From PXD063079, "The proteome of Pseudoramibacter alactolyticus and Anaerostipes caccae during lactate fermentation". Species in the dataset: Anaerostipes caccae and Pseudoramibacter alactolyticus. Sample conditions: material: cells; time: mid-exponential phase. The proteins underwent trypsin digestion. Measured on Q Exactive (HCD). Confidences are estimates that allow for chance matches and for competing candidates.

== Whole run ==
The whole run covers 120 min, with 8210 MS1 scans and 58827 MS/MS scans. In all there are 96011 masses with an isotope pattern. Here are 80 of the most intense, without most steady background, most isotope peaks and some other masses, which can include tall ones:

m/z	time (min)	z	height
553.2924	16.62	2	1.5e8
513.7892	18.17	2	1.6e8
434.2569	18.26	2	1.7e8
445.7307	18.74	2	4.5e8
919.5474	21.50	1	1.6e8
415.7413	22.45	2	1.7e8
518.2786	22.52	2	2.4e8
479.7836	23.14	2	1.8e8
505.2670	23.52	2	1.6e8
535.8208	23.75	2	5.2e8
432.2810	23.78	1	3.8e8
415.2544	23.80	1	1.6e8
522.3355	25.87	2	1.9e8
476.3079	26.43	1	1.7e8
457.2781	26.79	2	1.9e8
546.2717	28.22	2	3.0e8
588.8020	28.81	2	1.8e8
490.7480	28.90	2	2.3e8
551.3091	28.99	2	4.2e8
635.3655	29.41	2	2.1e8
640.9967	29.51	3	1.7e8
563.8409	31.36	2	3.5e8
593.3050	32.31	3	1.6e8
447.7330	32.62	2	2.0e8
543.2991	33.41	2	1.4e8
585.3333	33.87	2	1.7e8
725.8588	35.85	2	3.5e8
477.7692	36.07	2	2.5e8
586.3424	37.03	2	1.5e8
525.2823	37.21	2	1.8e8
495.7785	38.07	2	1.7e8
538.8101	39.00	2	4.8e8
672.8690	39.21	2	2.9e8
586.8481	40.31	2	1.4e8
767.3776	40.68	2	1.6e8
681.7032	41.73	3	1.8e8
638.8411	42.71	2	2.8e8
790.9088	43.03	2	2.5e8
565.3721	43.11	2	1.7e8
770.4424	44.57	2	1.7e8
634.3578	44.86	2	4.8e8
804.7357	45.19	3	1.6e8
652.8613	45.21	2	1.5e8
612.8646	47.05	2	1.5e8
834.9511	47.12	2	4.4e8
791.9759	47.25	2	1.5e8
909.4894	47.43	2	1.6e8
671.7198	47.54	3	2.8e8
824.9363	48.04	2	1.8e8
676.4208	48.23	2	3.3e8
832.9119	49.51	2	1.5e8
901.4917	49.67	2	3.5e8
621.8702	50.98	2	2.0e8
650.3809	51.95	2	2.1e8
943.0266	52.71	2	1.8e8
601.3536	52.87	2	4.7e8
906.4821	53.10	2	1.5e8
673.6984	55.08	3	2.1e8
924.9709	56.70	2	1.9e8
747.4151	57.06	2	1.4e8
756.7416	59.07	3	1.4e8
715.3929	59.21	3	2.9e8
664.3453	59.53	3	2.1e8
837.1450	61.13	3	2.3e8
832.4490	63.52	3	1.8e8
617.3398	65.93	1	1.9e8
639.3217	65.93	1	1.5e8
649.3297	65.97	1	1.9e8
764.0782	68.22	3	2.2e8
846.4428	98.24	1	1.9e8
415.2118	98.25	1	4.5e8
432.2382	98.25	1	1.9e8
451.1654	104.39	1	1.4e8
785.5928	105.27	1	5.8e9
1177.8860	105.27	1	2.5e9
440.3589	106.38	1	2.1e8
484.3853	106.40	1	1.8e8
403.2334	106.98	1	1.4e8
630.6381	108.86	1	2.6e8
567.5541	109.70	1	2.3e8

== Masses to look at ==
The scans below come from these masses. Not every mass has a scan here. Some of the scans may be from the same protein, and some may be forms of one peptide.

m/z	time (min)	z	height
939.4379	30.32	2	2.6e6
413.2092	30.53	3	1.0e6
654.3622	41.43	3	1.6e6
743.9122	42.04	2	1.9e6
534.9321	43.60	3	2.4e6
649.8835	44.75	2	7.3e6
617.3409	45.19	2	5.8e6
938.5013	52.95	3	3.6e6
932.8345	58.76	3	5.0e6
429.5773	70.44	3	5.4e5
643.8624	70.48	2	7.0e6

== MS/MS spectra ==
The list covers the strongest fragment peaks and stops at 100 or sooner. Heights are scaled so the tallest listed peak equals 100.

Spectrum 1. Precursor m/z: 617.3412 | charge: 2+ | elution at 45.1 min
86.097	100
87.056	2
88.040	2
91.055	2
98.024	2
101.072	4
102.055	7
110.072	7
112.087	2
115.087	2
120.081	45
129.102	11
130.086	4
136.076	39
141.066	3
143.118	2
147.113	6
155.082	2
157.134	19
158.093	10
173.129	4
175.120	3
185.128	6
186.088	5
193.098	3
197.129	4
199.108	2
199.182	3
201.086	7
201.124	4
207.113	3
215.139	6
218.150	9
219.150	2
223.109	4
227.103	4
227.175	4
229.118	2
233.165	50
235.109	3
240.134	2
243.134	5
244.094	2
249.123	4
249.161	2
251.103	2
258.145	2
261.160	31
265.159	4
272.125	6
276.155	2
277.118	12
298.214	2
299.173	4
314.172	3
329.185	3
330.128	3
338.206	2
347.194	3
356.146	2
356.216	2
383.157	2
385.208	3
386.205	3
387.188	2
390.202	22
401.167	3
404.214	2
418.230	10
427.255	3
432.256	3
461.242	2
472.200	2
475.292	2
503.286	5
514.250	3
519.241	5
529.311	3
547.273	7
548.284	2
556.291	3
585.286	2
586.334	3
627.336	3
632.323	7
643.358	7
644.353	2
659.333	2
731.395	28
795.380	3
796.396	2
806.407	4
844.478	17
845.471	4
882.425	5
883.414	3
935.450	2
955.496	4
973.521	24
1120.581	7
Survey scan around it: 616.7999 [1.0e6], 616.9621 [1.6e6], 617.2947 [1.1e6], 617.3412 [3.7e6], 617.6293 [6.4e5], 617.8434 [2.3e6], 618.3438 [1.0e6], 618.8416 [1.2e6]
Assignment: IFEILAEAEAK
Confidence: confident
Could also be: none found
Source protein: Pyridinium-3,5-bisthiocarboxylic acid mononucleotide nickel insertion protein (larC, B0MEE6, Anaerostipes caccae)
Fragment assignments: {"147.113": "y1", "218.150": "y2", "347.194": "y3", "418.230": "y4", "547.273": "y5", "731.395": "y7", "844.478": "y8", "973.521": "y9", "1120.581": "y10", "261.160": "b2", "390.202": "b3", "503.286": "b4", "129.102": "y1-H2O", "130.086": "y1-NH3", "201.124": "y2-NH3", "329.185": "y3-H2O", "233.165": "a2", "475.292": "a4", "157.134": "internal LA-CO", "185.128": "internal LA", "199.182": "internal IL-CO", "201.086": "internal AE", "215.139": "internal EI-CO", "227.175": "internal IL", "243.134": "internal EI", "249.123": "internal FE-CO", "272.125": "internal AEA", "277.118": "internal FE", "298.214": "internal ILA", "314.172": "internal LAE", "330.128": "internal EAE", "338.206": "internal EIL-H2O", "356.216": "internal EIL", "385.208": "internal LAEA", "401.167": "internal AEAE", "427.255": "internal EILA", "86.097": "Imm-L/I", "102.055": "Imm-E", "120.081": "Imm-F"}

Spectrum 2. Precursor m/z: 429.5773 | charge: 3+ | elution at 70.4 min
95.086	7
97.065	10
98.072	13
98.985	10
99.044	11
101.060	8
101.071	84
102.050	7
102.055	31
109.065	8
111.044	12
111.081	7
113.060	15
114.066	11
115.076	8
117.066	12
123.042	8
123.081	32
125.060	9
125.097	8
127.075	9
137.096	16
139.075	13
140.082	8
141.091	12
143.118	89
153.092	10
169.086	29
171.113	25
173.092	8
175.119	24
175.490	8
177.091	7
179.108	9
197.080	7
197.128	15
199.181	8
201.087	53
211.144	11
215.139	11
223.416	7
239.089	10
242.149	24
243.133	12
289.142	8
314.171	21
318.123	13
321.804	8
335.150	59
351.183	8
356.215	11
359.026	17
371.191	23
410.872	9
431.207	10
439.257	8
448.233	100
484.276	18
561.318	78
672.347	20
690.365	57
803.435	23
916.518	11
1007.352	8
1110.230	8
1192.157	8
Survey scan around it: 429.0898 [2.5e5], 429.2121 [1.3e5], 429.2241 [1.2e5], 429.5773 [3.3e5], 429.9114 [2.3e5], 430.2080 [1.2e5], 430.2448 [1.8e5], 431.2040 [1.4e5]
Assignment: GLAEILEILC(cam)R
Confidence: confident
Could also be: none found
Source protein: Pyridinium-3,5-bisthiocarboxylic acid mononucleotide nickel insertion protein (larC, B0MEE6, Anaerostipes caccae)
Fragment assignments: {"175.119": "y1", "335.150": "y2", "448.233": "y3", "561.318": "y4", "690.365": "y5", "803.435": "y6", "916.518": "y7", "171.113": "b2", "242.149": "b3", "371.191": "b4", "484.276": "b5", "318.123": "y2-NH3", "431.207": "y3-NH3", "672.347": "y5-H2O", "143.118": "a2", "173.092": "internal AE-CO", "201.087": "internal AE", "215.139": "internal EI-CO", "243.133": "internal EI", "314.171": "internal LAE", "356.215": "internal EIL", "102.055": "Imm-E"}

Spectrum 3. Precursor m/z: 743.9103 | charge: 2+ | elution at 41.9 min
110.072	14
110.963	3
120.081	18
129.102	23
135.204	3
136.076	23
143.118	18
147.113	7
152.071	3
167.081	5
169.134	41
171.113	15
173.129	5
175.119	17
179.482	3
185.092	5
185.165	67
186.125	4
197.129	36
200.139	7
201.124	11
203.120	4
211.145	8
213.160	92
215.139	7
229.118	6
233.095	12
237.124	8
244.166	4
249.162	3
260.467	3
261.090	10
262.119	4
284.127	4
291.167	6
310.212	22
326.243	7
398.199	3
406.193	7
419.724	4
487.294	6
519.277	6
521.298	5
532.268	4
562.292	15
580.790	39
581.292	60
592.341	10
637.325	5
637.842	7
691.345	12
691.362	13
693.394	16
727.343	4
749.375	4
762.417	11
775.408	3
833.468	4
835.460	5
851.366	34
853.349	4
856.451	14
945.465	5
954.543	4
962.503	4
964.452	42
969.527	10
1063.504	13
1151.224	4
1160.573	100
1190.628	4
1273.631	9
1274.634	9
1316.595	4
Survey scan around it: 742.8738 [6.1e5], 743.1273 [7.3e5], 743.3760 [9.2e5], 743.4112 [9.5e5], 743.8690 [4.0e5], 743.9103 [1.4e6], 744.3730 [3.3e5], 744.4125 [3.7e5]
Assignment: VIIPVLC(cam)EGSGSVR selected as M+1
Confidence: confident
Could also be: none found
Source protein: Pyridinium-3,5-bisthiocarboxylic acid mononucleotide nickel insertion protein (larC, B0MEE6, Anaerostipes caccae)
Fragment assignments: {"175.119": "y1", "562.292": "y6", "691.345": "y7", "851.366": "y8", "964.452": "y9", "532.268": "y10^2", "1160.573": "y11", "580.790": "y11^2", "637.325": "y12^2", "213.160": "b2", "326.243": "b3", "185.165": "a2", "169.134": "internal PV-CO", "197.129": "internal PV", "211.145": "internal IP", "310.212": "internal IPV", "581.292": "y11^2+i"}

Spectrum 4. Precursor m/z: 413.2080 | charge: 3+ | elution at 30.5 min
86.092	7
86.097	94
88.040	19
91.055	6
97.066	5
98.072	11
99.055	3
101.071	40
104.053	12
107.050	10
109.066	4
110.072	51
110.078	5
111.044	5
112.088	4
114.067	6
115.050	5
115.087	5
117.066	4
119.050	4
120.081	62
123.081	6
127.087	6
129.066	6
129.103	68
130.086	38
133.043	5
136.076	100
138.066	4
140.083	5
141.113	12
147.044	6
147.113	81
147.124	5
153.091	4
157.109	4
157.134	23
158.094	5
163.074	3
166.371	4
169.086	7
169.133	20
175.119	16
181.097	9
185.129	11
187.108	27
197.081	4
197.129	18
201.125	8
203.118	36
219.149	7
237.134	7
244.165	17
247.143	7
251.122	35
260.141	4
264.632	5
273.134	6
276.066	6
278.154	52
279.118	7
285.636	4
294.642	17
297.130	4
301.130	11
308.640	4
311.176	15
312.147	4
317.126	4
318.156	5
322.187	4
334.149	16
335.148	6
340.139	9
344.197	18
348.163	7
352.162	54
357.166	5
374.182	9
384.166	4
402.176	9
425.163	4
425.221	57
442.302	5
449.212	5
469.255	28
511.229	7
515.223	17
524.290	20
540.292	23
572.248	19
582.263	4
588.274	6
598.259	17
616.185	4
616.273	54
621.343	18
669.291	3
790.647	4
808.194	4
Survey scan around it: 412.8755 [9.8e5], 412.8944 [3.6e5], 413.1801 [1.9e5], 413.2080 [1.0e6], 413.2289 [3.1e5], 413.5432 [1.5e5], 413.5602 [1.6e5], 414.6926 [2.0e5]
Assignment: DVHYTPVFMK selected as M+1
Confidence: confident
Could also be: none found
Source protein: Pyridinium-3,5-bisthiocarboxylic acid mononucleotide nickel insertion protein (larC, B0MEE6, Anaerostipes caccae)
Fragment assignments: {"147.113": "y1", "278.154": "y2", "425.221": "y3", "524.290": "y4", "621.343": "y5", "311.176": "y5^2", "352.162": "b3", "515.223": "b4", "616.273": "b5", "308.640": "b5^2", "357.166": "b6^2", "129.103": "y1-H2O", "130.086": "y1-NH3", "260.141": "y2-H2O", "334.149": "b3-H2O", "598.259": "b5-H2O", "348.163": "b6-H2O^2", "88.040": "a1", "187.108": "a2", "588.274": "a5", "169.133": "internal PV-CO", "197.129": "internal PV", "219.149": "internal VF-CO", "237.134": "internal VH", "247.143": "internal VF", "251.122": "internal FM-CO", "273.134": "internal HY-CO", "279.118": "internal FM", "301.130": "internal HY", "344.197": "internal PVF", "384.166": "internal HYT-H2O", "402.176": "internal HYT", "104.053": "Imm-M", "110.072": "Imm-H", "120.081": "Imm-F", "136.076": "Imm-Y"}

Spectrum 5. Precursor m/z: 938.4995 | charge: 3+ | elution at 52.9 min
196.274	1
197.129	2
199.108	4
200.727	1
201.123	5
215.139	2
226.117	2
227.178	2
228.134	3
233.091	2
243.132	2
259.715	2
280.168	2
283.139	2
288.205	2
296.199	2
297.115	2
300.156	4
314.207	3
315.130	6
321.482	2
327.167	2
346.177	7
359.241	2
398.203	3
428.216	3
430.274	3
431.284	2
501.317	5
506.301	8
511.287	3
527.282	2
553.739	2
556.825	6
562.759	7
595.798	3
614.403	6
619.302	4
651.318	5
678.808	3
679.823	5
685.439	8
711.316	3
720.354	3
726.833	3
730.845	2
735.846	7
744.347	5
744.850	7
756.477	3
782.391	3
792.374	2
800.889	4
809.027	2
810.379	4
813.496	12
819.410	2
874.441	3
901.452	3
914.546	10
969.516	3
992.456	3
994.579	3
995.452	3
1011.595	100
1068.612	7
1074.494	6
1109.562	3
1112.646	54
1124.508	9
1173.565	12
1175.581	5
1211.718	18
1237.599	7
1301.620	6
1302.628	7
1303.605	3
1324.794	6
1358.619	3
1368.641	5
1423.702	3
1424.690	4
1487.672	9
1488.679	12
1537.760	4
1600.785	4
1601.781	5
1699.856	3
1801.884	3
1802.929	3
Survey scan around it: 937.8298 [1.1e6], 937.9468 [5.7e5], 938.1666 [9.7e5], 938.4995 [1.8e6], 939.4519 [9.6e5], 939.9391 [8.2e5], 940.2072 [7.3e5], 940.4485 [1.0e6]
Assignment: YSIPLHM(ox)TDVQGELVTPTGAAIAAAIR selected as M+2
Confidence: probable
Could also be: YSIPLH(ox)MTDVQGELVTPTGAAIAAAIR selected as M+2 (unlikely); YSIP(ox)LHMTDVQGELVTPTGAAIAAAIR selected as M+2 (unlikely)
The fragments leave the site open.
Source protein: Pyridinium-3,5-bisthiocarboxylic acid mononucleotide nickel insertion protein (larC, B0MEE6, Anaerostipes caccae)
Fragment assignments, assuming the first: {"288.205": "y2", "359.241": "y3", "430.274": "y4", "501.317": "y5", "614.403": "y6", "685.439": "y7", "756.477": "y8", "813.496": "y9", "914.546": "y10", "1011.595": "y11", "506.301": "y11^2", "1112.646": "y12", "556.825": "y12^2", "1211.718": "y13", "1324.794": "y14", "1074.494": "b9", "1173.565": "b10", "1301.620": "b11", "651.318": "b11^2", "679.823": "b12^2", "1487.672": "b13", "744.347": "b13^2", "1600.785": "b14", "800.889": "b14^2", "1699.856": "b15", "994.579": "y11-NH3", "233.091": "b2-H2O", "346.177": "b3-H2O", "1109.562": "b10-CH4SO", "735.846": "b13-NH3^2", "792.374": "b14-NH3^2", "199.108": "internal TP", "201.123": "internal SI", "215.139": "internal EL-CO", "228.134": "internal VQ", "243.132": "internal EL", "296.199": "internal LVT-H2O", "300.156": "internal GEL", "314.207": "internal LVT", "315.130": "internal QGE", "327.167": "internal PTGA", "398.203": "internal PTGAA", "428.216": "internal QGEL", "511.287": "internal PTGAAI", "711.316": "internal PLHM(ox)TD", "744.850": "b13^2+i", "1302.628": "b11+i", "1488.679": "b13+i", "1601.781": "b14+i"}

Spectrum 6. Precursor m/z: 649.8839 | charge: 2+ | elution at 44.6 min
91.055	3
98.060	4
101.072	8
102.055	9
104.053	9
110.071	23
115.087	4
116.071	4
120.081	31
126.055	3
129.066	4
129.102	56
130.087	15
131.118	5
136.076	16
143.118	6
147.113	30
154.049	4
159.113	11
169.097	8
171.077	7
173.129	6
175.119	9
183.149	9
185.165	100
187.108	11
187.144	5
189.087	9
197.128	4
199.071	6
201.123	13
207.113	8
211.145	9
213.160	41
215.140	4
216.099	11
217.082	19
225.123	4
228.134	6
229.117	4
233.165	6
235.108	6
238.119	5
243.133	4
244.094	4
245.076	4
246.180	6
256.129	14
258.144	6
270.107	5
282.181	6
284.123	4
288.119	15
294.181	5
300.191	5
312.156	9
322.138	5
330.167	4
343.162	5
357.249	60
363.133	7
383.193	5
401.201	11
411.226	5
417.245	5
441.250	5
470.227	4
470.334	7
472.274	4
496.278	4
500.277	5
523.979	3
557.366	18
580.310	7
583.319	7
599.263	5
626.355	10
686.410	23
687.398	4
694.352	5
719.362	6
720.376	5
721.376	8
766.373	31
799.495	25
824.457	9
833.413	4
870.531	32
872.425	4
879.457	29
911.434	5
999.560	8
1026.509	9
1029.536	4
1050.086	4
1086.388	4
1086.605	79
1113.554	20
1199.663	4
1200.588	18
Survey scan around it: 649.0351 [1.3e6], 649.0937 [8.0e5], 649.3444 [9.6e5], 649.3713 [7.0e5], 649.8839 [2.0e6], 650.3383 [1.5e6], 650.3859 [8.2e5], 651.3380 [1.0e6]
Assignment: VLSEALESLPIK
Confidence: confident
Could also be: none found
Source protein: Pyridinium-3,5-bisthiocarboxylic acid mononucleotide nickel insertion protein (larC, B0MEE6, Anaerostipes caccae)
Fragment assignments: {"147.113": "y1", "357.249": "y3", "470.334": "y4", "557.366": "y5", "686.410": "y6", "799.495": "y7", "870.531": "y8", "1086.605": "y10", "213.160": "b2", "300.191": "b3", "500.277": "b5", "129.102": "y1-H2O", "130.087": "y1-NH3", "282.181": "b3-H2O", "411.226": "b4-H2O", "185.165": "a2", "472.274": "a5", "270.107": "internal SEA-H2O", "288.119": "internal SEA", "312.156": "internal LSE-H2O", "330.167": "internal LSE", "401.201": "internal LSEA", "102.055": "Imm-E"}

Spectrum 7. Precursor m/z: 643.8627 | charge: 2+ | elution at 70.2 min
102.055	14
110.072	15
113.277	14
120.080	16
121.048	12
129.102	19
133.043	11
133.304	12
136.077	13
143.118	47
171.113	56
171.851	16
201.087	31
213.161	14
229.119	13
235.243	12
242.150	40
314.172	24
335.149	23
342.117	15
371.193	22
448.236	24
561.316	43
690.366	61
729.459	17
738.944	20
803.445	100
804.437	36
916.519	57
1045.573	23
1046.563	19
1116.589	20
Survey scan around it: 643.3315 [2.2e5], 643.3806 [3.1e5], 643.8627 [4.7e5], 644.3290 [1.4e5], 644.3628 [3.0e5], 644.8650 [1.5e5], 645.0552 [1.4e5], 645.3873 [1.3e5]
The same neutral mass as scan 2, in a different charge state and at about the same time. The peaks in common include scan 2's b3, b4, y2, y3, y4, y5, y6 and y7.
Assignment: GLAEILEILC(cam)R
Confidence: confident
Could also be: none found
Source protein: Pyridinium-3,5-bisthiocarboxylic acid mononucleotide nickel insertion protein (larC, B0MEE6, Anaerostipes caccae)
Fragment assignments: {"335.149": "y2", "448.236": "y3", "561.316": "y4", "690.366": "y5", "803.445": "y6", "916.519": "y7", "1045.573": "y8", "171.113": "b2", "242.150": "b3", "371.193": "b4", "143.118": "a2", "201.087": "internal AE", "314.172": "internal LAE", "102.055": "Imm-E", "133.043": "Imm-C(cam)"}

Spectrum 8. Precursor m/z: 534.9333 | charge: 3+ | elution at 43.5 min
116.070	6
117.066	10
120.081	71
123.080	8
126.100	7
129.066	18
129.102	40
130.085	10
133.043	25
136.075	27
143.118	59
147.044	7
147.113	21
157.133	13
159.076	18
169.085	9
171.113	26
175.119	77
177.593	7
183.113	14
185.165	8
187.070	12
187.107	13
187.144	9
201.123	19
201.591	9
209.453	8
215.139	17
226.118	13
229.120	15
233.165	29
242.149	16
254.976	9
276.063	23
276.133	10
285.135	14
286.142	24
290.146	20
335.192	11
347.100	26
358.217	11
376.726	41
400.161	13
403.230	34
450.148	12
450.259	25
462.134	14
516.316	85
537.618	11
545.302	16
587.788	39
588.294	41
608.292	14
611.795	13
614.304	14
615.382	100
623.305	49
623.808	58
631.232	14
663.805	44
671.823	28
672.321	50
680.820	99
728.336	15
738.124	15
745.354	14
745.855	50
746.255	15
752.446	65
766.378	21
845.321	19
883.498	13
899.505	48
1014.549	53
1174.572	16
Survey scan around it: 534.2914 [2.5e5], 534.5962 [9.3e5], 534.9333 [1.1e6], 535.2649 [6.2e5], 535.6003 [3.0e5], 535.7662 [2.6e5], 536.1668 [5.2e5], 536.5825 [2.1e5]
Assignment: AGLDAC(cam)DFHVILDR selected as M+1
Confidence: confident
Could also be: none found
Source protein: Pyridinium-3,5-bisthiocarboxylic acid mononucleotide nickel insertion protein (larC, B0MEE6, Anaerostipes caccae)
Fragment assignments: {"175.119": "y1", "290.146": "y2", "403.230": "y3", "516.316": "y4", "615.382": "y5", "752.446": "y6", "376.726": "y6^2", "899.505": "y7", "450.259": "y7^2", "1014.549": "y8", "1174.572": "y9", "587.788": "y9^2", "623.305": "y10^2", "680.820": "y11^2", "129.066": "b2", "242.149": "b3", "614.304": "y10-H2O^2", "671.823": "y11-H2O^2", "143.118": "internal GL-CO", "159.076": "internal DA-CO", "171.113": "internal GL", "187.070": "internal DA", "201.123": "internal LD-CO", "229.120": "internal LD", "276.063": "internal C(cam)D", "285.135": "internal FH", "286.142": "internal GLD", "347.100": "internal DAC(cam)", "400.161": "internal DFH", "120.081": "Imm-F", "133.043": "Imm-C(cam)", "588.294": "y9^2+i", "623.808": "y10^2+i", "672.321": "y11-H2O^2+i"}

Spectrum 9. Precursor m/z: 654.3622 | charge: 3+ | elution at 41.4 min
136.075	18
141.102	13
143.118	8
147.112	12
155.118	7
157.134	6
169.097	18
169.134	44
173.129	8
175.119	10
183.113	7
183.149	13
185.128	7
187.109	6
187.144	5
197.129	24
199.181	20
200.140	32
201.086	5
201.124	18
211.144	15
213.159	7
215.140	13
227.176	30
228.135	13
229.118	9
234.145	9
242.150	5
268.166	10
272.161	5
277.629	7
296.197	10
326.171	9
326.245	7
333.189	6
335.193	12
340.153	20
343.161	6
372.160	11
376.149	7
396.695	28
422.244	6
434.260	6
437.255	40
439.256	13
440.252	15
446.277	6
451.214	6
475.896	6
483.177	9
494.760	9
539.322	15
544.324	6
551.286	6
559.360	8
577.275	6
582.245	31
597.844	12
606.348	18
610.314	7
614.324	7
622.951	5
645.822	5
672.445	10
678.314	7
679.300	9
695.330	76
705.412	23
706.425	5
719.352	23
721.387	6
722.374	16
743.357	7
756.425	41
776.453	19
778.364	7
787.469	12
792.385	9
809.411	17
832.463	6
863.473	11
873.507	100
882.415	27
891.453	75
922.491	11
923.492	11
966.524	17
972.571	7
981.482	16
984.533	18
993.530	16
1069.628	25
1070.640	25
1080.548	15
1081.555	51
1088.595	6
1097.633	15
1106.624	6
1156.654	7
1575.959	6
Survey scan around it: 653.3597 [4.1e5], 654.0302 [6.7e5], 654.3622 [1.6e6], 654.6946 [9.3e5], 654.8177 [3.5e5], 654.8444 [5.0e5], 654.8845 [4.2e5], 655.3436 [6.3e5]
Assignment: C(cam)QHGVIPVPVPAVTAVTSK selected as M+1
Confidence: confident
Could also be: none found
Source protein: Pyridinium-3,5-bisthiocarboxylic acid mononucleotide nickel insertion protein (larC, B0MEE6, Anaerostipes caccae)
Fragment assignments: {"147.112": "y1", "234.145": "y2", "335.193": "y3", "434.260": "y4", "606.348": "y6", "705.412": "y7", "776.453": "y8", "873.507": "y9", "437.255": "y9^2", "972.571": "y10", "1069.628": "y11", "483.177": "b4", "582.245": "b5", "695.330": "b6", "792.385": "b7", "396.695": "b7^2", "891.453": "b8", "494.760": "b9^2", "268.166": "internal VPA", "272.161": "internal AVT", "296.197": "internal VPV", "440.252": "internal PAVTA", "539.322": "internal PAVTAV", "1070.640": "y11+i"}

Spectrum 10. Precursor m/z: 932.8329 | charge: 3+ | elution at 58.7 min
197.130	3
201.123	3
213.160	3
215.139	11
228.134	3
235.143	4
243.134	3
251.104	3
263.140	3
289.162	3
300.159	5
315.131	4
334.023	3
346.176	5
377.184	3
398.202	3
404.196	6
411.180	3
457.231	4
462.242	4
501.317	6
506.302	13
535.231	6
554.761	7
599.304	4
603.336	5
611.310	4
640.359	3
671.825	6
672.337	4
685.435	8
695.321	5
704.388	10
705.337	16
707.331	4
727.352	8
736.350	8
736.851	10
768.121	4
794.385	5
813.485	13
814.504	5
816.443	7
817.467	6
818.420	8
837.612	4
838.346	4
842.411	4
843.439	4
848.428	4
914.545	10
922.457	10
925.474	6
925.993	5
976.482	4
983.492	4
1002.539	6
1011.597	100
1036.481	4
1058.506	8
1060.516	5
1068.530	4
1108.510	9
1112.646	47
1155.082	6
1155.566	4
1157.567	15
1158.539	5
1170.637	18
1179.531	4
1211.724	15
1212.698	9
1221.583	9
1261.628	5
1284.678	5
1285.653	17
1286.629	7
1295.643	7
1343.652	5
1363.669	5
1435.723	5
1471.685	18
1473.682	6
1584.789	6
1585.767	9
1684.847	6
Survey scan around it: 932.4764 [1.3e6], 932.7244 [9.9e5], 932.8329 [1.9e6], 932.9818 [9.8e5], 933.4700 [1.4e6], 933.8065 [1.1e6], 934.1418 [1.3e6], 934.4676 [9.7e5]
Assignment: YSIPLHMTDVQGELVTPTGAAIAAAIR selected as M+1
Confidence: confident
Could also be: none found
Source protein: Pyridinium-3,5-bisthiocarboxylic acid mononucleotide nickel insertion protein (larC, B0MEE6, Anaerostipes caccae)
Fragment assignments: {"501.317": "y5", "685.435": "y7", "813.485": "y9", "914.545": "y10", "1011.597": "y11", "506.302": "y11^2", "1112.646": "y12", "1211.724": "y13", "251.104": "b2", "1058.506": "b9", "1157.567": "b10", "671.825": "b12^2", "1471.685": "b13", "736.350": "b13^2", "1584.789": "b14", "346.176": "b3-H2O", "925.474": "b8-H2O", "727.352": "b13-H2O^2", "983.492": "b18-NH3^2", "201.123": "internal SI", "213.160": "internal LV", "215.139": "internal EL-CO", "228.134": "internal VQ", "243.134": "internal EL", "300.159": "internal GEL", "315.131": "internal QGE", "398.202": "internal PTGAA", "695.321": "internal PLHMTD", "736.851": "b13^2+i"}

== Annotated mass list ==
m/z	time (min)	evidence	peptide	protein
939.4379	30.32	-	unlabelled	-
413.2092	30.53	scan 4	DVHYTPVFMK selected as M+1	larC
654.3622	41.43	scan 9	C(cam)QHGVIPVPVPAVTAVTSK selected as M+1	larC
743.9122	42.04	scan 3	VIIPVLC(cam)EGSGSVR selected as M+1	larC
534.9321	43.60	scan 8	AGLDAC(cam)DFHVILDR selected as M+1	larC
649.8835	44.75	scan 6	VLSEALESLPIK	larC
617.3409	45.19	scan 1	IFEILAEAEAK	larC
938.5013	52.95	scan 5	YSIPLHM(ox)TDVQGELVTPTGAAIAAAIR selected as M+2 (site uncertain)	larC
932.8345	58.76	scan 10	YSIPLHMTDVQGELVTPTGAAIAAAIR selected as M+1	larC
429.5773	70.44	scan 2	GLAEILEILC(cam)R	larC
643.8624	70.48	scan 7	GLAEILEILC(cam)R	larC

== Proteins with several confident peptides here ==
- Scans 1, 2, 3, 4, 5, 6, 7, 8, 9 and 10: 8 peptides of Pyridinium-3,5-bisthiocarboxylic acid mononucleotide nickel insertion protein (larC, B0MEE6, Anaerostipes caccae). These scans cover residues 31-42, 54-67, 102-112, 126-136, 174-233 and 308-317 of its 420 residues.